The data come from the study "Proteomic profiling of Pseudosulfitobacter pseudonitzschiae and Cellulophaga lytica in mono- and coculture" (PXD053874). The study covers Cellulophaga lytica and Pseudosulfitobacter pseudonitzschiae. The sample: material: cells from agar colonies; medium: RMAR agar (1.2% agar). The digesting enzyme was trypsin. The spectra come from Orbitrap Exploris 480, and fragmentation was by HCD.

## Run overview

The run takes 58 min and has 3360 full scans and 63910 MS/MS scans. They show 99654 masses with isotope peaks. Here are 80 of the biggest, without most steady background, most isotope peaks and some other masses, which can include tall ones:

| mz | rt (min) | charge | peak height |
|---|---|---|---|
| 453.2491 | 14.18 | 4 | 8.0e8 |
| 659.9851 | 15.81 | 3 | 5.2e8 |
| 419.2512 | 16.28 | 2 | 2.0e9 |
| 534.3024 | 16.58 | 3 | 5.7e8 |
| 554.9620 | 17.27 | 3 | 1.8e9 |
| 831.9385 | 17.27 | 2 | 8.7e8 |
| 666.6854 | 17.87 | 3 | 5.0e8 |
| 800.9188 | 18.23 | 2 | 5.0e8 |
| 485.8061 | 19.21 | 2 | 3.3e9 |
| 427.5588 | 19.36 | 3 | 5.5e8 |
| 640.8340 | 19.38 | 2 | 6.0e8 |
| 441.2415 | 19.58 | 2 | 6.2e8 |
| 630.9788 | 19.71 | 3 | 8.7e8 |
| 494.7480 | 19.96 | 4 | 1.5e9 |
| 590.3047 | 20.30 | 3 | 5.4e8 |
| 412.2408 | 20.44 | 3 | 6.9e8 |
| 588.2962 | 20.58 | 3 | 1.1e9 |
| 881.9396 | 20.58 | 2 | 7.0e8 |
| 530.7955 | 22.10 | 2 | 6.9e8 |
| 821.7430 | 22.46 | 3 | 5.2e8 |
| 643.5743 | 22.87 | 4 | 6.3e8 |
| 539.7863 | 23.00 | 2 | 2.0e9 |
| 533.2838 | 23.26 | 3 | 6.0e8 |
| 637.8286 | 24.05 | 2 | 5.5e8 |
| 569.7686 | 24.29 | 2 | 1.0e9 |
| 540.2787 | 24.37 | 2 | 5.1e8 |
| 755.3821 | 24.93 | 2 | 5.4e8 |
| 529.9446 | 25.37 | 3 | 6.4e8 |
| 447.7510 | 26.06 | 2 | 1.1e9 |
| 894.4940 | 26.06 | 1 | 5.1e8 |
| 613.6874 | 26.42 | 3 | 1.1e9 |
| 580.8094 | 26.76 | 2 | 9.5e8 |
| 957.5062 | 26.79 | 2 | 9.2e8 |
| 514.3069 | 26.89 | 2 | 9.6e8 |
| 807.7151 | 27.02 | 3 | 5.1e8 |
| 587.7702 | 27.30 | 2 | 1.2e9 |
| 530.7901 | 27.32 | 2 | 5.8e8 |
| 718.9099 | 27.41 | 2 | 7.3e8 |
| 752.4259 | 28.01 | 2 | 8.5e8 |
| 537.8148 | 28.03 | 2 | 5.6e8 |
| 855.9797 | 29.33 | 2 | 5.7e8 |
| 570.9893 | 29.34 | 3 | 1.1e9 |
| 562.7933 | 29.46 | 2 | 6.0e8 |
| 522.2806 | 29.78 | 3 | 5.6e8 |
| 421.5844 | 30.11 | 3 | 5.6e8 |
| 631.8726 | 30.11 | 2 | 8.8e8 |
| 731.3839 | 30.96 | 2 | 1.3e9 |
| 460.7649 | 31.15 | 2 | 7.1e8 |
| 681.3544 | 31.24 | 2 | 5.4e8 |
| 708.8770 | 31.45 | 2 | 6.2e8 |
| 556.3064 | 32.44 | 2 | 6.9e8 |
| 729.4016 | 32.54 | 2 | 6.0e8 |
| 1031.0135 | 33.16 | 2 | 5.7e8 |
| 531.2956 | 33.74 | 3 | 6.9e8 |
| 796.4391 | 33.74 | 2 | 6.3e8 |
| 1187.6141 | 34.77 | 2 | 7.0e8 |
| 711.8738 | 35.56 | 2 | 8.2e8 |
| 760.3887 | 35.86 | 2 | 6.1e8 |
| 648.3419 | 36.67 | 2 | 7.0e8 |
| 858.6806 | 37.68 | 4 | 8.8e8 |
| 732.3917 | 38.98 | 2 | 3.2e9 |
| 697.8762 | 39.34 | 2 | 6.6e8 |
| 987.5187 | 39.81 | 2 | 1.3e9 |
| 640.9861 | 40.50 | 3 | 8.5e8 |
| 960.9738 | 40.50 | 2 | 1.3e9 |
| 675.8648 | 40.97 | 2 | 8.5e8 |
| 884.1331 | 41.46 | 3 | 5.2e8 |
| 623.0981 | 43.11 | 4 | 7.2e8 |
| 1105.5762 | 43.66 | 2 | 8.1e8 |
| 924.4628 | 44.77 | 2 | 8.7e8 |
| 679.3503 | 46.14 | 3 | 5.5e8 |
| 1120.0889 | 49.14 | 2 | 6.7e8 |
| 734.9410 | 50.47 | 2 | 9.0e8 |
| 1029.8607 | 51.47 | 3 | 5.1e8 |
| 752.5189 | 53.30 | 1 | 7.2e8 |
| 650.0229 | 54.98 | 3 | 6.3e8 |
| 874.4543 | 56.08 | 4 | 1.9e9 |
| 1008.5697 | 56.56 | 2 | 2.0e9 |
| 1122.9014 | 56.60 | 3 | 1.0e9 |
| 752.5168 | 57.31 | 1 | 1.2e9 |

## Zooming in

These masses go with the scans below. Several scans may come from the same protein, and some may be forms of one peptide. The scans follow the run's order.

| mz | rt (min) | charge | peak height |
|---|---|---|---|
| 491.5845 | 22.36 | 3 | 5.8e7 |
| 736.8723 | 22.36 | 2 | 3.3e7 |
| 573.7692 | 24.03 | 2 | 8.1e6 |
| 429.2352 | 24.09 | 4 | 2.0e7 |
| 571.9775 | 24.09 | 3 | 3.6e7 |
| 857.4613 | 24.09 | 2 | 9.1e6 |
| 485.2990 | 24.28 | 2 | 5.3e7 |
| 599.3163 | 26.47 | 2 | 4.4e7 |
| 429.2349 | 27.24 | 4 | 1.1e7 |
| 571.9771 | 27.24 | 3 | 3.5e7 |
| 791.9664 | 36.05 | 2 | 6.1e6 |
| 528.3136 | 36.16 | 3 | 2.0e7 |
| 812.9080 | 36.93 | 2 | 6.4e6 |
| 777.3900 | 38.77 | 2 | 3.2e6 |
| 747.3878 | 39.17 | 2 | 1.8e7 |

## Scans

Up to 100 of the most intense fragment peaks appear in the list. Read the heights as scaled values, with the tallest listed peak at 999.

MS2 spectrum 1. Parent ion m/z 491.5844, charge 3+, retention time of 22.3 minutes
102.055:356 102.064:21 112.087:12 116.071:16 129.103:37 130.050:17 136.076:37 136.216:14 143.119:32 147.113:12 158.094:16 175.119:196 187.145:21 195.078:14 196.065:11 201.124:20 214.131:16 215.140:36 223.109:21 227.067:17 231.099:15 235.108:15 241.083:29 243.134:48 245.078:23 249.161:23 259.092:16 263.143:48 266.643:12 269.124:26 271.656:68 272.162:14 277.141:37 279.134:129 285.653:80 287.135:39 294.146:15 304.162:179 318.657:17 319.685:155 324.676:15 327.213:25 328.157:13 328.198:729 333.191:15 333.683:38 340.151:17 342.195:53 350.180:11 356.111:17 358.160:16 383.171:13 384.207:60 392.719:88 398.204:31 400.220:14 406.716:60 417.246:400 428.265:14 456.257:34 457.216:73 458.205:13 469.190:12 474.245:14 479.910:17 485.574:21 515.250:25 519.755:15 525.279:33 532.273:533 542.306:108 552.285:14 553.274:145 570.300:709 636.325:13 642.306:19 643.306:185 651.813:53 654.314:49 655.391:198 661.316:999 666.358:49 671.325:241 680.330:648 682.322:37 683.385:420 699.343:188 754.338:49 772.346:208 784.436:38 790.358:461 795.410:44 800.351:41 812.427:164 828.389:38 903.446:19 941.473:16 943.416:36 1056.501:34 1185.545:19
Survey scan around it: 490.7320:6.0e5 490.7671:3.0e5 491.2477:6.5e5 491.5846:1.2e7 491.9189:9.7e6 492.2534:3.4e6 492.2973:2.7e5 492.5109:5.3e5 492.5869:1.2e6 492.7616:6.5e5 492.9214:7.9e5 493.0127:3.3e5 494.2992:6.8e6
Ion assignments:
175.119,y(1) +R
304.162,y(2) +E
417.246,y(3) +L
532.273,y(4) +D
266.643,y(4)++
661.316,y(5) +E
790.358,y(6) +E
903.446,y(7) +L
651.813,y(10)++ +REN
680.330,y(11)++ +G
327.213,b(3) +IGR
456.257,b(4) +E
570.300,b(5) +N
285.653,b(5)++
683.385,b(6) +L
342.195,b(6)++
812.427,b(7) +E
406.716,b(7)++
941.473,b(8) +E
1056.501,b(9) +D
158.094,y(1)-NH3
287.135,y(2)-NH3
400.220,y(3)-NH3
515.250,y(4)-NH3
643.306,y(5)-H2O
772.346,y(6)-H2O
671.325,y(11)-H2O++
552.285,b(5)-H2O
553.274,b(5)-NH3
277.141,b(5)-NH3++
666.358,b(6)-NH3
333.191,b(6)-H2O++
333.683,b(6)-NH3++
398.204,b(7)-NH3++
143.119,a(2)
428.265,a(4)
542.306,a(5)
655.391,a(6)
784.436,a(7)
214.131,GR internal
215.140,LE-CO internal
227.067,ED-H2O internal
231.099,EE-CO internal
241.083,EE-H2O internal
243.134,LE internal
245.078,ED internal
259.092,EE internal
340.151,EDL-H2O internal
358.160,EDL internal
457.216,GREN internal
102.055,immonium E
112.087,immonium R-NH3
Ranking:
  IGRENLEEDLER (almost certain, 99%)
From: Mandelate racemase (Celly_0412, F0RIC1)

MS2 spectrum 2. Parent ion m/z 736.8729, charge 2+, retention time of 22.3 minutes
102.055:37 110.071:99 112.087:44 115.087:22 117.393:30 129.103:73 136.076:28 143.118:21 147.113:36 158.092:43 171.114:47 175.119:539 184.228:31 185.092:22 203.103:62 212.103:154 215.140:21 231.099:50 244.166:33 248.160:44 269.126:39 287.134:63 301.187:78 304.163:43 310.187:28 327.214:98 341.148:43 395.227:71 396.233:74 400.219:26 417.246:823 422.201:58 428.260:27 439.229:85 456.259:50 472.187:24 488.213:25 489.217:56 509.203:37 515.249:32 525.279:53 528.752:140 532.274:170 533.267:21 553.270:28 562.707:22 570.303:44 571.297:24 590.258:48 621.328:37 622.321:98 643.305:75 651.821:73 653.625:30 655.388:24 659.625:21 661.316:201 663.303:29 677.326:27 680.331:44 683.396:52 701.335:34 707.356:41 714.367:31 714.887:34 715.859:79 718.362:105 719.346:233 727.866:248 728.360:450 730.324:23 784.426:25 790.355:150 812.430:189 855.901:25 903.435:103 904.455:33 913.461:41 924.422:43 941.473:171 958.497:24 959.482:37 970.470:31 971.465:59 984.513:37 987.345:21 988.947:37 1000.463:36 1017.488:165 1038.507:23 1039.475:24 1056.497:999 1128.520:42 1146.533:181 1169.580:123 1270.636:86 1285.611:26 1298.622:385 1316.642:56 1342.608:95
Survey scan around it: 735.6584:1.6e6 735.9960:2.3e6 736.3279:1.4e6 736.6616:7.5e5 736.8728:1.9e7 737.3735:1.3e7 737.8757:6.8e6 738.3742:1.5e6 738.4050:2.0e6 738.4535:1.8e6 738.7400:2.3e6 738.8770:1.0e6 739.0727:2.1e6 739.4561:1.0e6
The same neutral mass as scan 1, at another charge and at about the same time. Recurring here: that scan's y(2), y(3), y(4), y(5), y(6), y(7), y(10)++ and y(11)++.
Ion assignments:
175.119,y(1) +R
304.163,y(2) +E
417.246,y(3) +L
532.274,y(4) +D
661.316,y(5) +E
790.355,y(6) +E
903.435,y(7) +L
1017.488,y(8) +N
1146.533,y(9) +E
651.821,y(10)++ +R
680.331,y(11)++ +G
171.114,b(2) +IG
327.214,b(3) +R
456.259,b(4) +E
570.303,b(5) +N
812.430,b(7) +LE
941.473,b(8) +E
1056.497,b(9) +D
528.752,b(9)++
1169.580,b(10) +L
1298.622,b(11) +E
158.092,y(1)-NH3
287.134,y(2)-NH3
400.219,y(3)-NH3
515.249,y(4)-NH3
643.305,y(5)-H2O
1000.463,y(8)-NH3
1128.520,y(9)-H2O
1285.611,y(10)-NH3
1342.608,y(11)-NH3
310.187,b(3)-NH3
439.229,b(4)-NH3
553.270,b(5)-NH3
1039.475,b(9)-NH3
143.118,a(2)
428.260,a(4)
1270.636,a(11)
727.866,prec-H2O++
728.360,prec-NH3++
102.055,immonium E
112.087,immonium R-NH3
Ranking:
  IGRENLEEDLER (almost certain, 99%)
From: Mandelate racemase (Celly_0412, F0RIC1)

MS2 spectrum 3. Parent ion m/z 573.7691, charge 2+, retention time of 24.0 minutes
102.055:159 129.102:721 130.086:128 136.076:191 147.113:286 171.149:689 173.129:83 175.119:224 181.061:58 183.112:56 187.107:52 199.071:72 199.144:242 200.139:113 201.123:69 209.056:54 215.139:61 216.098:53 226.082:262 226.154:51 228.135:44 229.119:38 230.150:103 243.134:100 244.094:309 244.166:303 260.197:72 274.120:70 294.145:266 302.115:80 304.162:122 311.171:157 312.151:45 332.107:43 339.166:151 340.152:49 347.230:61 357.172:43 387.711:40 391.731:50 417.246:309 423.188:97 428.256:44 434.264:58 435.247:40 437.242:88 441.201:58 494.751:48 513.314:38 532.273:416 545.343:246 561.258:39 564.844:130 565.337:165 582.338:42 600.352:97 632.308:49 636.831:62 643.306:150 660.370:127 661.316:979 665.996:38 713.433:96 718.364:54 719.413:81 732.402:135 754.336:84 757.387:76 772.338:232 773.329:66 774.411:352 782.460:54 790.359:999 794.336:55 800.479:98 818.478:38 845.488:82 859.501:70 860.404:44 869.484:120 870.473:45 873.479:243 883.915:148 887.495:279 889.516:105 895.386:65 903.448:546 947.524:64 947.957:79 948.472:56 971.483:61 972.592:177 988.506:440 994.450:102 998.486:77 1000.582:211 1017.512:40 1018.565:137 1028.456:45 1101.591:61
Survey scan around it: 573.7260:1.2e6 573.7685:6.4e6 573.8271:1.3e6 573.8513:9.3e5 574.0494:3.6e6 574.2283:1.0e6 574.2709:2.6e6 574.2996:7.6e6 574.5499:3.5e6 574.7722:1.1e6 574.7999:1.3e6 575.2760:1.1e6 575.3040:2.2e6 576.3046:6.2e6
Against scan 2, this peptide measures about 326.21 Da lighter. Shared peaks include that scan's y(1), y(2), y(3), y(4), y(5), y(6) and y(7). Moved by the same mass: that scan's b(5) to 244.094 (b(2) here).
Ion assignments:
175.119,y(1) +R
304.162,y(2) +E
417.246,y(3) +L
532.273,y(4) +D
661.316,y(5) +E
790.359,y(6) +E
903.448,y(7) +L
244.094,b(2) +EN
643.306,y(5)-H2O
773.329,y(6)-NH3
226.082,b(2)-H2O
339.166,b(3)-H2O
340.152,b(3)-NH3
102.055,a(1)
216.098,a(2)
Ranking:
  ENLEEDLER (almost certain, 99%)
From: Mandelate racemase (Celly_0412, F0RIC1)
Likely co-fragmented peptide: VVVTKTDDYGNIDVNDLREK, 4+, precursor 574.05. Ions: y(1) 147.113, b(2) 199.144, y(4) 545.343, y(5) 660.370, y(6) 774.411, y(7) 873.479, y(8) 988.506, y(9) 1101.591

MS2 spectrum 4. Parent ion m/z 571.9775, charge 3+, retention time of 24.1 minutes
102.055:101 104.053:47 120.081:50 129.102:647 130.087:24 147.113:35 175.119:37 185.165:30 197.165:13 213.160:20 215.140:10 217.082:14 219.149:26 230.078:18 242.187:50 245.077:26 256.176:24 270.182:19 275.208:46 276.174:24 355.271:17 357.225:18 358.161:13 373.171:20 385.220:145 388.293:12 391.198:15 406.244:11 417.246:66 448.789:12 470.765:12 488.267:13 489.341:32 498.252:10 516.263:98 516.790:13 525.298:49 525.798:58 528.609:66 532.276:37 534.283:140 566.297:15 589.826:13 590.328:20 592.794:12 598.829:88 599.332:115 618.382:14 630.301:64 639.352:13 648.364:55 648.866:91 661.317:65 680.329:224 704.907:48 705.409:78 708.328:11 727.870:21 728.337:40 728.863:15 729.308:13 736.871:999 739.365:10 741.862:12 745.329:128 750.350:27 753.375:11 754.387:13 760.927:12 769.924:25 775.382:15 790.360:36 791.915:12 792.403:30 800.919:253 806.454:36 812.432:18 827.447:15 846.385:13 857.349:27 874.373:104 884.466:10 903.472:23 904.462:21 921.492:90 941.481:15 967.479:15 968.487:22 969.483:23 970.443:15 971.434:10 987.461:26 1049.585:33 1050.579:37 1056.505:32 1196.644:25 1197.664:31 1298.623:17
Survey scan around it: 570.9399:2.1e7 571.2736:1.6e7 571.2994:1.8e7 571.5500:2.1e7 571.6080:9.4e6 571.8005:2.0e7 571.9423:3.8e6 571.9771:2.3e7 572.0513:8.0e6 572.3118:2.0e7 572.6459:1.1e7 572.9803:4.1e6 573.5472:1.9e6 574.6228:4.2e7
Relative to scan 1, the neutral mass is about 241.18 Da heavier. Shared peaks include that scan's y(1), y(3), y(4), y(5), y(6) and y(11)++. Shifted by that mass, divided by the ion's charge: scan 1's b(5)++ to 406.244 (b(7)++ here).
Ion assignments:
175.119,y(1) +R
417.246,y(3) +LE
532.276,y(4) +D
661.317,y(5) +E
790.360,y(6) +E
680.329,y(11)++
736.871,y(12)++ +I
800.919,y(13)++ +K
534.283,y(13)+++
242.187,b(2) +IK
355.271,b(3) +I
406.244,b(7)++
727.870,y(12)-H2O++
791.915,y(13)-H2O++
792.403,y(13)-NH3++
566.297,prec-NH3+++
358.161,EDL internal
102.055,immonium E
Ranking:
  IKIGRENLEEDLER (almost certain, 99%)
From: Mandelate racemase (Celly_0412, F0RIC1)

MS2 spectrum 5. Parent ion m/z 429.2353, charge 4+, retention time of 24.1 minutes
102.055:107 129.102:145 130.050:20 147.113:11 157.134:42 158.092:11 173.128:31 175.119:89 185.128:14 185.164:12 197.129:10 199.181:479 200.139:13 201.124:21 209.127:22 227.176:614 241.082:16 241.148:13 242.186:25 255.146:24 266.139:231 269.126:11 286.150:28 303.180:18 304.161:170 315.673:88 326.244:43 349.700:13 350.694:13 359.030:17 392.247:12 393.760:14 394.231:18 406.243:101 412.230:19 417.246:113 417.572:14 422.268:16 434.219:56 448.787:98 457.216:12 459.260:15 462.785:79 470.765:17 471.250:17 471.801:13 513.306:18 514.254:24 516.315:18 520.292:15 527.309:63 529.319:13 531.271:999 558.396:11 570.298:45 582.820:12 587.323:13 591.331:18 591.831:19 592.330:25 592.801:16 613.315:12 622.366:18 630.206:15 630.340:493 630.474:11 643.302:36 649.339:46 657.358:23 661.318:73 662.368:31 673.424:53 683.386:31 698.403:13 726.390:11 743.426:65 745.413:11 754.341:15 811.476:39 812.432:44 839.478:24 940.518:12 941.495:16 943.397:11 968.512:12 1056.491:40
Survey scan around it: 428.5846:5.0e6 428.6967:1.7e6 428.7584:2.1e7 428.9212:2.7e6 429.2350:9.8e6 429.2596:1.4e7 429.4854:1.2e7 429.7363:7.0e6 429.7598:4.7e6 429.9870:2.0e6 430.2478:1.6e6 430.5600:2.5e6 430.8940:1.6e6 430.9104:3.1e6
Same neutral mass as scan 4, in a different charge state and at about the same time. The peaks in common include scan 4's b(2), b(7)++, y(1), y(3) and y(5).
Ion assignments:
175.119,y(1) +R
304.161,y(2) +E
417.246,y(3) +L
209.127,y(3)++
661.318,y(5) +ED
242.186,b(2) +IK
811.476,b(7)
406.243,b(7)++
462.785,b(8)++ +L
527.309,b(9)++ +E
591.831,b(10)++ +E
649.339,b(11)++ +D
158.092,y(1)-NH3
286.150,y(2)-H2O
643.302,y(5)-H2O
582.820,b(10)-H2O++
102.055,immonium E
592.330,b(10)++ isotope
Ranking:
  IKIGRENLEEDLER (almost certain, 99%)
From: Mandelate racemase (Celly_0412, F0RIC1)
Likely co-fragmented peptide: IIVPMAGR, 2+, precursor 428.76. Ions: b(2) 227.176, y(3) 303.180, b(3) 326.244, y(4) 434.219, y(5) 531.271, y(6) 630.340, y(7) 743.426

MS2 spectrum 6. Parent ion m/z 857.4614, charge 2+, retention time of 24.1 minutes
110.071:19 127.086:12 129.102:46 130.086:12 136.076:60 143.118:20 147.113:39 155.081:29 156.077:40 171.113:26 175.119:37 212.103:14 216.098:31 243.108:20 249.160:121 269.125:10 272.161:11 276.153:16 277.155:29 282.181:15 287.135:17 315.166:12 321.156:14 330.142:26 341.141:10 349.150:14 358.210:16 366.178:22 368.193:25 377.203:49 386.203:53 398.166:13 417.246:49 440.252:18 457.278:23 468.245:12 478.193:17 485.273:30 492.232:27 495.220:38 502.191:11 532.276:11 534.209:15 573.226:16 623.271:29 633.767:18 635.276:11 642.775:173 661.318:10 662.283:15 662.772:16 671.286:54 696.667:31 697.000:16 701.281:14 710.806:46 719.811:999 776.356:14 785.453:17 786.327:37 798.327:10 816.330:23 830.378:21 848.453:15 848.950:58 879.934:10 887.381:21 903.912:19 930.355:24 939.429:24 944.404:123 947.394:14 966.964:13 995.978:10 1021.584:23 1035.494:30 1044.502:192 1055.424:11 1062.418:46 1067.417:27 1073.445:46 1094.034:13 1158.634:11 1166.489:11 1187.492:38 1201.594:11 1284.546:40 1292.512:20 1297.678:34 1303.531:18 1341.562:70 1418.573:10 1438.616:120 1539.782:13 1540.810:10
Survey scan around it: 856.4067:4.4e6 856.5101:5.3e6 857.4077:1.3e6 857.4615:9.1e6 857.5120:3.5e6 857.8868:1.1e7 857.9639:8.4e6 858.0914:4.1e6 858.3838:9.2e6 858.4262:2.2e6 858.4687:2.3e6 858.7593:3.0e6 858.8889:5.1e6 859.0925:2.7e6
Same neutral mass as scan 4, at another charge and at about the same time. Recurring here: that scan's y(1), y(3), y(4) and y(5).
Ion assignments:
175.119,y(1) +R
417.246,y(3) +LE
532.276,y(4) +D
661.318,y(5) +E
1297.678,b(11)
287.135,y(2)-NH3
848.453,prec-H2O++
848.950,prec-NH3++
Ranking:
  IKIGRENLEEDLER (highly likely, 90%)
From: Mandelate racemase (Celly_0412, F0RIC1)
Likely co-fragmented peptide: YIPGPNEGTYMDTEK, 2+, precursor 857.89. Ions: y(1) 147.113, b(2) 277.155, y(3) 377.203, y(4) 492.232, y(5) 623.271, y(7) 887.381, y(8) 944.404, y(9) 1073.445, y(10) 1187.492, y(11) 1284.546, y(12) 1341.562, y(13) 1438.616

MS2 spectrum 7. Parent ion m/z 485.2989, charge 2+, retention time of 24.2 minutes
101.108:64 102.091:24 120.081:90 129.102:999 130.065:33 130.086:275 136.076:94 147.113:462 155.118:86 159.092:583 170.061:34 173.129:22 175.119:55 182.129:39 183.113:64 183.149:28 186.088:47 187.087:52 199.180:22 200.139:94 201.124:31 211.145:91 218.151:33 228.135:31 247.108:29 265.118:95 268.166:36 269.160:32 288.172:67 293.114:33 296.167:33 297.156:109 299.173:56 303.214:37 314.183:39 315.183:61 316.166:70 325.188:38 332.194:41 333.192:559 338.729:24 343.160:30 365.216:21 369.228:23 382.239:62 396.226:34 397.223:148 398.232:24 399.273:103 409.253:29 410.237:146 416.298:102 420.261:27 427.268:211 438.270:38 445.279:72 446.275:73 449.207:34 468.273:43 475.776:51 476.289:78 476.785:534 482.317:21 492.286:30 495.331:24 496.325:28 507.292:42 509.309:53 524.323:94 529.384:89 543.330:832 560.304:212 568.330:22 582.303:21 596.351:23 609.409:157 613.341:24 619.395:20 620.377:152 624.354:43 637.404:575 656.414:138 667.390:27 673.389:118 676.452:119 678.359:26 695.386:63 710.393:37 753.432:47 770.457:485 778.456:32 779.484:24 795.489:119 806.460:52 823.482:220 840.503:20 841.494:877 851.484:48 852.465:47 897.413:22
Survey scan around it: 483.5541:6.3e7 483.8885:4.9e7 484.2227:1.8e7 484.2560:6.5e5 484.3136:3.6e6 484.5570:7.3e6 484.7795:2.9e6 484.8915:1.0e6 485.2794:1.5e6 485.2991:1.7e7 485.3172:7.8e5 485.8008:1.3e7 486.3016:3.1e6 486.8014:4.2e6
Ion assignments:
147.113,y(1) +K
333.192,y(2) +W
446.275,y(3) +L
543.330,y(4) +P
656.414,y(5) +L
770.457,y(6) +N
841.494,y(7) +A
200.139,b(2) +KA
314.183,b(3) +N
427.268,b(4) +L
524.323,b(5) +P
637.404,b(6) +L
823.482,b(7) +W
129.102,y(1)-H2O
130.086,y(1)-NH3
315.183,y(2)-H2O
316.166,y(2)-NH3
753.432,y(6)-NH3
182.129,b(2)-H2O
183.113,b(2)-NH3
297.156,b(3)-NH3
409.253,b(4)-H2O
410.237,b(4)-NH3
507.292,b(5)-NH3
619.395,b(6)-H2O
620.377,b(6)-NH3
806.460,b(7)-NH3
101.108,a(1)
399.273,a(4)
496.325,a(5)
609.409,a(6)
795.489,a(7)
476.289,prec-H2O++
476.785,prec-NH3++
183.149,LP-CO internal
186.088,AN internal
211.145,LP internal
228.135,NL internal
299.173,ANL internal
325.188,NLP internal
396.226,ANLP internal
397.223,PLW internal
438.270,NLPL internal
159.092,immonium W
Ranking:
  KANLPLWK (almost certain, 99%)
From: Mandelate racemase (Celly_0412, F0RIC1)

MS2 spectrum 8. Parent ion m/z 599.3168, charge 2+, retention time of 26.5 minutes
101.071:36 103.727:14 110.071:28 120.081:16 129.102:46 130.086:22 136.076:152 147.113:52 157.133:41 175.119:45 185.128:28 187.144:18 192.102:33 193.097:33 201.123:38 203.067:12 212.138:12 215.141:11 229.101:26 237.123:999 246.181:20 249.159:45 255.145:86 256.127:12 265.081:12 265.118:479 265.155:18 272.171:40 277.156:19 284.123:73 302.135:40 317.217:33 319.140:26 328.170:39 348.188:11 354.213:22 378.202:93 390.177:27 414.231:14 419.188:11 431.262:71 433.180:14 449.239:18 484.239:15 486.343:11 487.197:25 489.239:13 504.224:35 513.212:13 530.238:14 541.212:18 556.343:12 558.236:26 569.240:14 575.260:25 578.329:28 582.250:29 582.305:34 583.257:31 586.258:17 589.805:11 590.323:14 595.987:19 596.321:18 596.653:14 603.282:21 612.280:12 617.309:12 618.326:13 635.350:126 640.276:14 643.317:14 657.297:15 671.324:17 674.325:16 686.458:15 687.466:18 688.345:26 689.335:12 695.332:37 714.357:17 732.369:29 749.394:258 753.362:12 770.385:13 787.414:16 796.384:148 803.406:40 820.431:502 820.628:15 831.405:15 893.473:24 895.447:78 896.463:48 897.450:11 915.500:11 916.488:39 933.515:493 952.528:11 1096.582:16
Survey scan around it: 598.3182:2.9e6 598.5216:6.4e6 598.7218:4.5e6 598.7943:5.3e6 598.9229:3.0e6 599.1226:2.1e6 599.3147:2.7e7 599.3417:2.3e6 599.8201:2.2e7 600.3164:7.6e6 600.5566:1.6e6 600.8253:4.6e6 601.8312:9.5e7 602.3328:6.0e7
Ion assignments:
147.113,y(1) +K
246.181,y(2) +V
317.217,y(3) +A
431.262,y(4) +N
578.329,y(5) +F
635.350,y(6) +G
749.394,y(7) +N
820.431,y(8) +A
933.515,y(9) +L
1096.582,y(10) +Y
265.118,b(2) +TY
378.202,b(3) +L
449.239,b(4) +A
129.102,y(1)-H2O
130.086,y(1)-NH3
414.231,y(4)-NH3
618.326,y(6)-NH3
732.369,y(7)-NH3
803.406,y(8)-NH3
916.488,y(9)-NH3
603.282,b(6)-NH3
237.123,a(2)
157.133,LA-CO internal
185.128,LA internal
249.159,YL-CO internal
277.156,YL internal
319.140,NGF internal
390.177,ANGF internal
433.180,NGFN internal
120.081,immonium F
136.076,immonium Y
Ranking:
  TYLANGFNAVK (almost certain, 99%)
From: Mandelate racemase (Celly_0412, F0RIC1)

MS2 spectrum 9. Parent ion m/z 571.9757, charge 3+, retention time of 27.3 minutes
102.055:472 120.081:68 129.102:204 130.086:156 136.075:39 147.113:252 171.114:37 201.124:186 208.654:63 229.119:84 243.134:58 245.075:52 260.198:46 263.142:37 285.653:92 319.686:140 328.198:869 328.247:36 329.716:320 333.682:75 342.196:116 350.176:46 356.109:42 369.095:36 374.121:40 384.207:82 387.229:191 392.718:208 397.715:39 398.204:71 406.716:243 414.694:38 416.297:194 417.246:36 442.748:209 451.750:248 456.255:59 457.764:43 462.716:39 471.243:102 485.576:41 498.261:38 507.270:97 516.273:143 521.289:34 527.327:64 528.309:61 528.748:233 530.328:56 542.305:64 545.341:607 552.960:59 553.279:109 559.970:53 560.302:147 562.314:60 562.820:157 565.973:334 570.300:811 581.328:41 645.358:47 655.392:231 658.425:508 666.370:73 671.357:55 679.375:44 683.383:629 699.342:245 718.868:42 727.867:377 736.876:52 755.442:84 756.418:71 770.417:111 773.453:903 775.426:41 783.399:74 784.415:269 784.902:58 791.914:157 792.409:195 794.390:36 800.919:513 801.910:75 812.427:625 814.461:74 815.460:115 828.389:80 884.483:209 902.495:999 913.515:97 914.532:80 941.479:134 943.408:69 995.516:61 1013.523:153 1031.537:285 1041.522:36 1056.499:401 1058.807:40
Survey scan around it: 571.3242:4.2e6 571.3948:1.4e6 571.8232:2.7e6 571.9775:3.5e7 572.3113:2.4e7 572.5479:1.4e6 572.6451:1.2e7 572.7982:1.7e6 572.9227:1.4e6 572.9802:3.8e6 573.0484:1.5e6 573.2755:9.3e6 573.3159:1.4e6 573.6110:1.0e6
Relative to scan 1, the neutral mass is about 241.17 Da heavier. Recurring here: that scan's b(5), b(5)++, b(6), b(6)++, b(7), b(7)++, b(8) and b(9). Moved by the same mass, divided by the ion's charge: scan 1's y(1) to 416.297 (y(3) here), y(2) to 545.341 (y(4) here), y(3) to 658.425 (y(5) here), y(4) to 773.453 (y(6) here), y(4)++ to 387.229 (y(6)++ here).
Ion assignments:
147.113,y(1) +K
260.198,y(2) +I
416.297,y(3) +R
208.654,y(3)++
545.341,y(4) +E
658.425,y(5) +L
329.716,y(5)++
773.453,y(6) +D
387.229,y(6)++
902.495,y(7) +E
451.750,y(7)++
1031.537,y(8) +E
516.273,y(8)++
800.919,y(13)++
171.114,b(2) +IG
456.255,b(4) +RE
570.300,b(5) +N
285.653,b(5)++
683.383,b(6) +L
342.196,b(6)++
812.427,b(7) +E
406.716,b(7)++
941.479,b(8) +E
471.243,b(8)++
1056.499,b(9) +D
528.748,b(9)++
727.867,b(12)++ +LER
784.415,b(13)++ +I
129.102,y(1)-H2O
130.086,y(1)-NH3
527.327,y(4)-H2O
528.309,y(4)-NH3
755.442,y(6)-H2O
756.418,y(6)-NH3
884.483,y(7)-H2O
442.748,y(7)-H2O++
1013.523,y(8)-H2O
507.270,y(8)-H2O++
791.914,y(13)-H2O++
792.409,y(13)-NH3++
553.279,b(5)-NH3
333.682,b(6)-NH3++
397.715,b(7)-H2O++
398.204,b(7)-NH3++
718.868,b(12)-H2O++
542.305,a(5)
655.392,a(6)
565.973,prec-H2O+++
201.124,DL-CO internal
229.119,DL internal
243.134,LE internal
245.075,ED internal
356.109,EED-H2O internal
374.121,EED internal
102.055,immonium E
Ranking:
  IGRENLEEDLERIK (almost certain, 99%)
From: Mandelate racemase (Celly_0412, F0RIC1)

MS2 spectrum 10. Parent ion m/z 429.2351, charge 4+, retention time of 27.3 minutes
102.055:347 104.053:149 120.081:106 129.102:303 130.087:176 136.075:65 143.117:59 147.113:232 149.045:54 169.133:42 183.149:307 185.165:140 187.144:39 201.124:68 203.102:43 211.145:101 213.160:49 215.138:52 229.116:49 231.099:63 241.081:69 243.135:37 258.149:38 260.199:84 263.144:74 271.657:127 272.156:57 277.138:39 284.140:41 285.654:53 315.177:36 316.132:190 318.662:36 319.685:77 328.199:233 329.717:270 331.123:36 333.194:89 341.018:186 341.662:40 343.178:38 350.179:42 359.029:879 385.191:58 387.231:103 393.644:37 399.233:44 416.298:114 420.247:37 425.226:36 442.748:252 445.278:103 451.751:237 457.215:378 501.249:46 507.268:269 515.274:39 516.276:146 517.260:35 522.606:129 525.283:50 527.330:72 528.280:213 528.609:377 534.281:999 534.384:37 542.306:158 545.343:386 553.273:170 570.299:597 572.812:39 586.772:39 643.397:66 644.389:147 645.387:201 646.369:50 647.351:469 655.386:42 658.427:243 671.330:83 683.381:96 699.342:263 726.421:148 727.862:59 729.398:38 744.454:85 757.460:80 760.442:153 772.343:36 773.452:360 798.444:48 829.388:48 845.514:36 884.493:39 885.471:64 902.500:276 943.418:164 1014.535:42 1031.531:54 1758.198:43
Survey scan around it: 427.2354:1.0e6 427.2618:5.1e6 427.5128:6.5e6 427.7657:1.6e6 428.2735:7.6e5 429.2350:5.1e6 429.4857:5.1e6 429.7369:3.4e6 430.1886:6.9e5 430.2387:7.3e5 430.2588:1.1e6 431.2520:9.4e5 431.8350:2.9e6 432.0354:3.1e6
Same neutral mass as scan 9, in a different charge state and at about the same time. Shared peaks include that scan's y(5), y(5)++, y(6), y(6)++, y(7), y(7)++, y(8) and y(8)++.
Ion assignments:
147.113,y(1) +K
260.199,y(2) +I
416.298,y(3) +R
545.343,y(4) +E
658.427,y(5) +L
329.717,y(5)++
773.452,y(6) +D
387.231,y(6)++
902.500,y(7) +E
451.751,y(7)++
1031.531,y(8) +E
516.276,y(8)++
572.812,y(9)++ +L
515.274,y(12)+++ +REN
534.281,y(13)+++ +G
570.299,b(5)
285.654,b(5)++
683.381,b(6) +L
727.862,b(12)++
129.102,y(1)-H2O
130.087,y(1)-NH3
527.330,y(4)-H2O
884.493,y(7)-H2O
885.471,y(7)-NH3
442.748,y(7)-H2O++
507.268,y(8)-H2O++
553.273,b(5)-NH3
277.138,b(5)-NH3++
333.194,b(6)-H2O++
143.117,a(2)
542.306,a(5)
655.386,a(6)
201.124,DL-CO internal
215.138,LE-CO internal
229.116,DL internal
243.135,LE internal
399.233,LER internal
457.215,GREN internal
102.055,immonium E
Ranking:
  IGRENLEEDLERIK (almost certain, 99%)
From: Mandelate racemase (Celly_0412, F0RIC1)

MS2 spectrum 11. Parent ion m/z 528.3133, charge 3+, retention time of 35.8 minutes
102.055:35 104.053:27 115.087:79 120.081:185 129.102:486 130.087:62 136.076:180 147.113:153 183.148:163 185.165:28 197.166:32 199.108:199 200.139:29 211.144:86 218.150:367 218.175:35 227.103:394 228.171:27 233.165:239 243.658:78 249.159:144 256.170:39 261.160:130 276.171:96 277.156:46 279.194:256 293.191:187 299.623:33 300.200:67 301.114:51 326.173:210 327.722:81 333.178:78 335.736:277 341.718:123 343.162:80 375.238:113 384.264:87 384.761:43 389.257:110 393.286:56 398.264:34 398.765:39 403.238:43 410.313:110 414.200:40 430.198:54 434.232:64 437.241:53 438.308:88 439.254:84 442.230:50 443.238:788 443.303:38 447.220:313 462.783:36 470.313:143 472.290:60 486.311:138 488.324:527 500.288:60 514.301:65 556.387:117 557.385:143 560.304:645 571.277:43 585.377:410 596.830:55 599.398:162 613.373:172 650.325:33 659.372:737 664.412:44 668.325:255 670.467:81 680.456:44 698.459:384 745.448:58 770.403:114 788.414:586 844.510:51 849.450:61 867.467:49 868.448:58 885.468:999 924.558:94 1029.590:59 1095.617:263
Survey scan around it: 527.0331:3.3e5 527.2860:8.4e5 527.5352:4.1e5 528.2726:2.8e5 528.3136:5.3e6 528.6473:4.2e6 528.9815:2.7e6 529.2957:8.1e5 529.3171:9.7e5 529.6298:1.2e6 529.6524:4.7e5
Ion assignments:
147.113,y(1) +K
218.150,y(2) +A
333.178,y(3) +D
447.220,y(4) +N
560.304,y(5) +L
659.372,y(6) +V
788.414,y(7) +E
885.468,y(8) +P
443.238,y(8)++
1095.617,y(10) +PL
261.160,b(2) +LF
389.257,b(3) +K
488.324,b(4) +V
585.377,b(5) +P
293.191,b(5)++
698.459,b(6) +L
398.264,b(7)++ +P
924.558,b(8) +E
462.783,b(8)++
129.102,y(1)-H2O
130.087,y(1)-NH3
200.139,y(2)-H2O
430.198,y(4)-NH3
770.403,y(7)-H2O
867.467,y(8)-H2O
868.448,y(8)-NH3
434.232,y(8)-H2O++
470.313,b(4)-H2O
680.456,b(6)-H2O
233.165,a(2)
557.385,a(5)
670.467,a(6)
183.148,PL-CO internal
199.108,PE-CO internal
211.144,PL internal
227.103,PE internal
228.171,KV internal
276.171,FK internal
301.114,NDA internal
326.173,PEV internal
343.162,LND internal
375.238,FKV internal
414.200,LNDA internal
437.241,PLPE internal
438.308,KVPL internal
439.254,LPEV internal
442.230,VLND internal
472.290,FKVP internal
668.325,PEVLND internal
102.055,immonium E
120.081,immonium F
Ranking:
  LFKVPLPEVLNDAK (almost certain, 99%)
From: Mandelate racemase (Celly_0412, F0RIC1)

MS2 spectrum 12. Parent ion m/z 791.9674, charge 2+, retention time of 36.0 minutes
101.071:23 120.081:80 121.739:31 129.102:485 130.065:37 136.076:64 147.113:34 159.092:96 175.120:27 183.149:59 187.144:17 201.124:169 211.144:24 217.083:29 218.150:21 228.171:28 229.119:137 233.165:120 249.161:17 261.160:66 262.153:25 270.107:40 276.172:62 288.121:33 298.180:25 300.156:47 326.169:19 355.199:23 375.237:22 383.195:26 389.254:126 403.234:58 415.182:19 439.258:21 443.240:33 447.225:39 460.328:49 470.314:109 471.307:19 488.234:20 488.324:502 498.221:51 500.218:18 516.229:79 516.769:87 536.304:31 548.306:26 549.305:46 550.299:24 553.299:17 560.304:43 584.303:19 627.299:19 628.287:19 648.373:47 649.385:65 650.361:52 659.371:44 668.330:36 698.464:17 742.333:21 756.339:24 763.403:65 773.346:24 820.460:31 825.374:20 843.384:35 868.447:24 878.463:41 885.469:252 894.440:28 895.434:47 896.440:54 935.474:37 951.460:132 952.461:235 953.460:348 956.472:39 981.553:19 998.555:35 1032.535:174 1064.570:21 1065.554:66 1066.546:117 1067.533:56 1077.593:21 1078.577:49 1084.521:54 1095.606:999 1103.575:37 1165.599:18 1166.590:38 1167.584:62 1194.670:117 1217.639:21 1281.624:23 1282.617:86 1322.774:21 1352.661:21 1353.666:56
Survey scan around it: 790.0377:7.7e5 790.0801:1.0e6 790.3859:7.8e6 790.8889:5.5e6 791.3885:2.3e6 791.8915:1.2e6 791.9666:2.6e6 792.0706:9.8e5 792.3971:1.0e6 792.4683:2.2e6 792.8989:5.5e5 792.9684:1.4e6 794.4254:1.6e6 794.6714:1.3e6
Same neutral mass as scan 11, in a different charge state and at about the same time. The peaks in common include that scan's y(1), y(2), y(4), y(5), y(6), y(8), y(8)++ and y(10).
Ion assignments:
147.113,y(1) +K
218.150,y(2) +A
447.225,y(4) +ND
560.304,y(5) +L
659.371,y(6) +V
885.469,y(8) +PE
443.240,y(8)++
998.555,y(9) +L
1095.606,y(10) +P
548.306,y(10)++
1194.670,y(11) +V
1322.774,y(12) +K
261.160,b(2) +LF
389.254,b(3) +K
488.324,b(4) +V
698.464,b(6) +PL
129.102,y(1)-H2O
201.124,y(2)-NH3
868.447,y(8)-NH3
1077.593,y(10)-H2O
1078.577,y(10)-NH3
470.314,b(4)-H2O
233.165,a(2)
460.328,a(4)
183.149,PL-CO internal
211.144,PL internal
228.171,KV internal
276.172,FK internal
326.169,PEV internal
375.237,FKV internal
439.258,LPEV internal
553.299,PEVLN internal
668.330,PEVLND internal
120.081,immonium F
Ranking:
  LFKVPLPEVLNDAK (almost certain, 99%)
From: Mandelate racemase (Celly_0412, F0RIC1)
Likely co-fragmented peptide: DIADTIGMDVSTVSR, 2+, precursor 790.39. Ions: y(1) 175.120, b(2) 229.119, y(2) 262.153, b(3) 300.156, b(4) 415.182, b(5) 516.229, y(6) 648.373, y(8) 894.440, y(9) 951.460

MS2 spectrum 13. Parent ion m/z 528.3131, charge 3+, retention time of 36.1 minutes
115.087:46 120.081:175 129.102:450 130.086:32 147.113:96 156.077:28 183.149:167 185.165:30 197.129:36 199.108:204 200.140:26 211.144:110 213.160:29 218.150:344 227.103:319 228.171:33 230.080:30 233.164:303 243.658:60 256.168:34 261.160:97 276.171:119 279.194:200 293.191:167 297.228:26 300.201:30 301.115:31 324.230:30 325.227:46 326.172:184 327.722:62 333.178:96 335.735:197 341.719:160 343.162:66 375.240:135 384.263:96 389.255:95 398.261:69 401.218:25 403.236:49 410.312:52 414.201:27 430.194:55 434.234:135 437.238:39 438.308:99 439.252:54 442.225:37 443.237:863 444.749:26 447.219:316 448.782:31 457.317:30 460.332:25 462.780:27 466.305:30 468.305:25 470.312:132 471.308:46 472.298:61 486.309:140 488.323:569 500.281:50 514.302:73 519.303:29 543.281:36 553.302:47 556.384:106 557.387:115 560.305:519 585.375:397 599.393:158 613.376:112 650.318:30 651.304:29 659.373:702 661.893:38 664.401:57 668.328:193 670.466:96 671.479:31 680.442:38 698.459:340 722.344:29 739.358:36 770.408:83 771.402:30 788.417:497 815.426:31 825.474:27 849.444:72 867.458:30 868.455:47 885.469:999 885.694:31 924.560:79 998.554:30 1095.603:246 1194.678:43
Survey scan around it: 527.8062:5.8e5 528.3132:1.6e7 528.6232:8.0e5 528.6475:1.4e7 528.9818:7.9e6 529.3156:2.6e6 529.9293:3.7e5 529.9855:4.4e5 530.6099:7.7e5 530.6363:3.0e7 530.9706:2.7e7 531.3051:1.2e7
The same precursor as scan 11 and at about the same time. Recurring here: scan 11's y(3), y(4), y(5), y(6), y(7), y(8), y(8)++ and y(10).
Ion assignments:
147.113,y(1) +K
218.150,y(2) +A
333.178,y(3) +D
447.219,y(4) +N
560.305,y(5) +L
659.373,y(6) +V
788.417,y(7) +E
885.469,y(8) +P
443.237,y(8)++
998.554,y(9) +L
1095.603,y(10) +P
1194.678,y(11) +V
661.893,y(12)++ +K
261.160,b(2) +LF
389.255,b(3) +K
488.323,b(4) +V
585.375,b(5) +P
293.191,b(5)++
698.459,b(6) +L
398.261,b(7)++ +P
924.560,b(8) +E
462.780,b(8)++
129.102,y(1)-H2O
130.086,y(1)-NH3
200.140,y(2)-H2O
430.194,y(4)-NH3
543.281,y(5)-NH3
770.408,y(7)-H2O
867.458,y(8)-H2O
434.234,y(8)-H2O++
470.312,b(4)-H2O
680.442,b(6)-H2O
233.164,a(2)
460.332,a(4)
670.466,a(6)
183.149,PL-CO internal
185.165,VL-CO internal
197.129,VP internal
199.108,PE-CO internal
211.144,PL internal
213.160,VL internal
227.103,PE internal
228.171,KV internal
276.171,FK internal
301.115,NDA internal
325.227,KVP internal
326.172,PEV internal
343.162,LND internal
375.240,FKV internal
414.201,LNDA internal
437.238,PLPE internal
438.308,KVPL internal
439.252,LPEV internal
553.302,PEVLN internal
668.328,PEVLND internal
120.081,immonium F
Ranking:
  LFKVPLPEVLNDAK (almost certain, 99%)
From: Mandelate racemase (Celly_0412, F0RIC1)

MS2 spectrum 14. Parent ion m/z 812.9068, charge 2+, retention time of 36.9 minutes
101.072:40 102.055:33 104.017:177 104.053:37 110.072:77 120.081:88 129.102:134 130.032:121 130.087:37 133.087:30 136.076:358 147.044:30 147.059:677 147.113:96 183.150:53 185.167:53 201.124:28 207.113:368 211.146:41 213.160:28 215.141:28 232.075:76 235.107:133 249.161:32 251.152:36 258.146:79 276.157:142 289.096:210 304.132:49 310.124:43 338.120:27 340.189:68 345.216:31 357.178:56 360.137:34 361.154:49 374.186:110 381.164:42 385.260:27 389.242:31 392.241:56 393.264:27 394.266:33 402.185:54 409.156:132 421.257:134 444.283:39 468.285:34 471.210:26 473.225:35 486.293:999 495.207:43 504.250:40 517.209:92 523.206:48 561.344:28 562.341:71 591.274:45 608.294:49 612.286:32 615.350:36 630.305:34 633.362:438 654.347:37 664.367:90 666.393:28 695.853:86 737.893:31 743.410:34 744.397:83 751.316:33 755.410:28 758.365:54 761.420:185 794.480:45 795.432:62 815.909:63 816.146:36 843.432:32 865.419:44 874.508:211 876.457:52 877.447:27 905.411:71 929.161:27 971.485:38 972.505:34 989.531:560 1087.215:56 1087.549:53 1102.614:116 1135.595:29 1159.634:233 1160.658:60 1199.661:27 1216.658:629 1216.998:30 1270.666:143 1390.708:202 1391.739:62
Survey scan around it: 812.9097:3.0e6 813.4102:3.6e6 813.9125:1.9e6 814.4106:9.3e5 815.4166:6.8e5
Ion assignments:
147.113,y(1) +K
276.157,y(2) +E
389.242,y(3) +I
486.293,y(4) +P
633.362,y(5) +F
761.420,y(6) +Q
874.508,y(7) +L
989.531,y(8) +D
1102.614,y(9) +I
1159.634,y(10) +G
1216.658,y(11) +G
1390.708,y(12) +C[+71.0371]
695.853,y(12)++
235.107,b(2) +AY
409.156,b(3) +C[+71.0371]
523.206,b(5) +GG
751.316,b(7) +ID
129.102,y(1)-H2O
130.087,y(1)-NH3
258.146,y(2)-H2O
468.285,y(4)-H2O
615.350,y(5)-H2O
743.410,y(6)-H2O
744.397,y(6)-NH3
972.505,y(8)-NH3
207.113,a(2)
381.164,a(3)
183.150,PI-CO internal
211.146,PI internal
232.075,C[+71.0371]G internal
289.096,C[+71.0371]GG internal
310.124,YC[+71.0371]-CO internal
338.120,YC[+71.0371] internal
340.189,PIE internal
357.178,DLQ internal
504.250,DLQF internal
101.072,immonium Q
102.055,immonium E
120.081,immonium F
136.076,immonium Y
Ranking:
  AYC[+71.0371]GGIDLQFPIEK (highly likely, 90%)
From: Mandelate racemase (Celly_0412, F0RIC1)

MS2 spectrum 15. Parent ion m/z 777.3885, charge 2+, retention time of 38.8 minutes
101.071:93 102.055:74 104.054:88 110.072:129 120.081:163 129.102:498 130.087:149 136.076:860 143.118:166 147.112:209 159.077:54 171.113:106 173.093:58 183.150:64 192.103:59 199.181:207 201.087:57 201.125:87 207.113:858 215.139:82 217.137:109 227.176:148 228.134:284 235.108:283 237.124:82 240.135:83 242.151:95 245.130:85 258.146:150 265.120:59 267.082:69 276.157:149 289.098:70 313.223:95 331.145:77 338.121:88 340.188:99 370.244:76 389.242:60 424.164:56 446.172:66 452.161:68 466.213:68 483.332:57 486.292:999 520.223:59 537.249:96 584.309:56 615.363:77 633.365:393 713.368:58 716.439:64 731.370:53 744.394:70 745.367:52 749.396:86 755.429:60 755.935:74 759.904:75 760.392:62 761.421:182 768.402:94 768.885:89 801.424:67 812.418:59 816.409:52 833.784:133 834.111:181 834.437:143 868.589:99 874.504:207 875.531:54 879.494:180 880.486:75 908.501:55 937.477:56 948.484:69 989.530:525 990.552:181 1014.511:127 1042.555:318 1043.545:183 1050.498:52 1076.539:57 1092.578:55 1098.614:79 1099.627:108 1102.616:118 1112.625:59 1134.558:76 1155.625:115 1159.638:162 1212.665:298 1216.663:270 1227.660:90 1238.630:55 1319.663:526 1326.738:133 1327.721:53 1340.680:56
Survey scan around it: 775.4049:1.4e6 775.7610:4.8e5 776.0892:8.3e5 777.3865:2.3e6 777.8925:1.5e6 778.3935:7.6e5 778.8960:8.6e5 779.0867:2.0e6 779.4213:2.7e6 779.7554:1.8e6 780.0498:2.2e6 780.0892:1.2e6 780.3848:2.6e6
Against scan 14, the neutral mass is about 71.04 Da lighter. The peaks in common include scan 14's y(4), y(5), y(6), y(7), y(8), y(9), y(10) and y(11). Moved by the same mass: that scan's b(3) to 338.121, b(5) to 452.161, y(12) to 1319.663.
Ion assignments:
147.112,y(1) +K
276.157,y(2) +E
389.242,y(3) +I
486.292,y(4) +P
633.365,y(5) +F
761.421,y(6) +Q
874.504,y(7) +L
989.530,y(8) +D
1102.616,y(9) +I
1159.638,y(10) +G
1216.663,y(11) +G
1319.663,y(12) +C
235.108,b(2) +AY
338.121,b(3) +C
452.161,b(5) +GG
129.102,y(1)-H2O
130.087,y(1)-NH3
258.146,y(2)-H2O
744.394,y(6)-NH3
207.113,a(2)
424.164,a(5)
768.885,prec-NH3++
143.118,GI-CO internal
171.113,GI internal
228.134,GGI internal
242.151,LQ internal
245.130,FP internal
267.082,YC internal
331.145,CGGI internal
340.188,PIE internal
101.071,immonium Q
102.055,immonium E
120.081,immonium F
136.076,immonium Y
Ranking:
  AYCGGIDLQFPIEK (highly likely, 90%)
From: Mandelate racemase (Celly_0412, F0RIC1)

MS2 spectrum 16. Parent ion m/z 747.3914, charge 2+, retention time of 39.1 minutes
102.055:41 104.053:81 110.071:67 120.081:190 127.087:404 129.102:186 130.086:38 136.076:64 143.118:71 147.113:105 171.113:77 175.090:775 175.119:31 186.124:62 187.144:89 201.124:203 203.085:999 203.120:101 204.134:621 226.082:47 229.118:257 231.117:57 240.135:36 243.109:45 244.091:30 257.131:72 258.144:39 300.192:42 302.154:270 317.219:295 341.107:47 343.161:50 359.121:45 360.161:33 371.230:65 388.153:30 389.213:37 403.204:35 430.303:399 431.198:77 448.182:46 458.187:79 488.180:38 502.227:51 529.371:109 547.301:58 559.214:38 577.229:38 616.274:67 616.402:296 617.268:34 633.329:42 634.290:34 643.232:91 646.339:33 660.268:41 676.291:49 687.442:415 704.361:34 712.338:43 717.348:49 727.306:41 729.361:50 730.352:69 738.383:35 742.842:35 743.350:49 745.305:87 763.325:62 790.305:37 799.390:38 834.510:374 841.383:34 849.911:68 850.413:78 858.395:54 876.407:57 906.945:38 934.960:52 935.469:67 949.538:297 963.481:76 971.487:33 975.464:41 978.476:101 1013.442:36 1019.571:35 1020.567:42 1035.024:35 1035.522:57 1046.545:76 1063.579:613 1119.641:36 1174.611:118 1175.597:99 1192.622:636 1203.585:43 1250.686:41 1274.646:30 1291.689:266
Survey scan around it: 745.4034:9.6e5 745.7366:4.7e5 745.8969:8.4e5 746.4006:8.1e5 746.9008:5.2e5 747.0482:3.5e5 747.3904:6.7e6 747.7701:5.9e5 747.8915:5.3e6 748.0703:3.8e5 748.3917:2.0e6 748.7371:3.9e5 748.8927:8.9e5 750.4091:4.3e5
Ion assignments:
147.113,y(1) +K
204.134,y(2) +G
317.219,y(3) +I
430.303,y(4) +L
529.371,y(5) +V
616.402,y(6) +S
687.442,y(7) +A
834.510,y(8) +F
949.538,y(9) +D
1063.579,y(10) +N
1192.622,y(11) +E
1291.689,y(12) +V
203.085,b(2) +AM
302.154,b(3) +V
431.198,b(4) +E
660.268,b(6) +ND
129.102,y(1)-H2O
130.086,y(1)-NH3
186.124,y(2)-H2O
300.192,y(3)-NH3
1046.545,y(10)-NH3
1174.611,y(11)-H2O
1175.597,y(11)-NH3
790.305,b(7)-NH3
175.090,a(2)
403.204,a(4)
738.383,prec-H2O++
143.118,IG-CO internal
171.113,IG internal
201.124,VE-CO internal
203.120,MV-CO internal
226.082,EN-H2O internal
229.118,VE internal
231.117,MV internal
240.135,ASV-H2O internal
244.091,EN internal
258.144,ASV internal
341.107,END-H2O internal
343.161,VEN internal
359.121,END internal
360.161,MVE internal
371.230,ASVL internal
448.182,NDFA internal
458.187,VEND internal
102.055,immonium E
104.053,immonium M
120.081,immonium F
Ranking:
  AMVENDFASVLIGK (almost certain, 99%)
From: Mandelate racemase (Celly_0412, F0RIC1)

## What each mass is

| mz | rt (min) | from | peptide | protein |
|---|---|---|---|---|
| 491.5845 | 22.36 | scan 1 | IGRENLEEDLER | Mandelate racemase (F0RIC1) |
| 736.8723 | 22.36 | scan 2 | IGRENLEEDLER | Mandelate racemase (F0RIC1) |
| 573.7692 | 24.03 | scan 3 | ENLEEDLER | Mandelate racemase (F0RIC1) |
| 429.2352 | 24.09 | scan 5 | IKIGRENLEEDLER | Mandelate racemase (F0RIC1) |
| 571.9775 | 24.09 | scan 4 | IKIGRENLEEDLER | Mandelate racemase (F0RIC1) |
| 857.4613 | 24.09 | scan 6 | IKIGRENLEEDLER | Mandelate racemase (F0RIC1) |
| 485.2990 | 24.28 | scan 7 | KANLPLWK | Mandelate racemase (F0RIC1) |
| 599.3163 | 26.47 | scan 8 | TYLANGFNAVK | Mandelate racemase (F0RIC1) |
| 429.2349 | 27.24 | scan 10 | IGRENLEEDLERIK | Mandelate racemase (F0RIC1) |
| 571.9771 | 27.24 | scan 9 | IGRENLEEDLERIK | Mandelate racemase (F0RIC1) |
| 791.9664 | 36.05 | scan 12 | LFKVPLPEVLNDAK | Mandelate racemase (F0RIC1) |
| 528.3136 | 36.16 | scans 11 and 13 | LFKVPLPEVLNDAK | Mandelate racemase (F0RIC1) |
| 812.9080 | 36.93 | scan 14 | AYC[+71.0371]GGIDLQFPIEK | Mandelate racemase (F0RIC1) |
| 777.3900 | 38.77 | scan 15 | AYCGGIDLQFPIEK | Mandelate racemase (F0RIC1) |
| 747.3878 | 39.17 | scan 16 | AMVENDFASVLIGK | Mandelate racemase (F0RIC1) |

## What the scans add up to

- Scans 1, 2, 3, 4, 5, 6, 7, 8, 9, 10, 11, 12, 13, 14, 15 and 16: 9 peptides of Mandelate racemase (Celly_0412, F0RIC1). These scans cover residues 12-25, 63-76, 119-126, 137-150 and 157-183 of its 363 residues.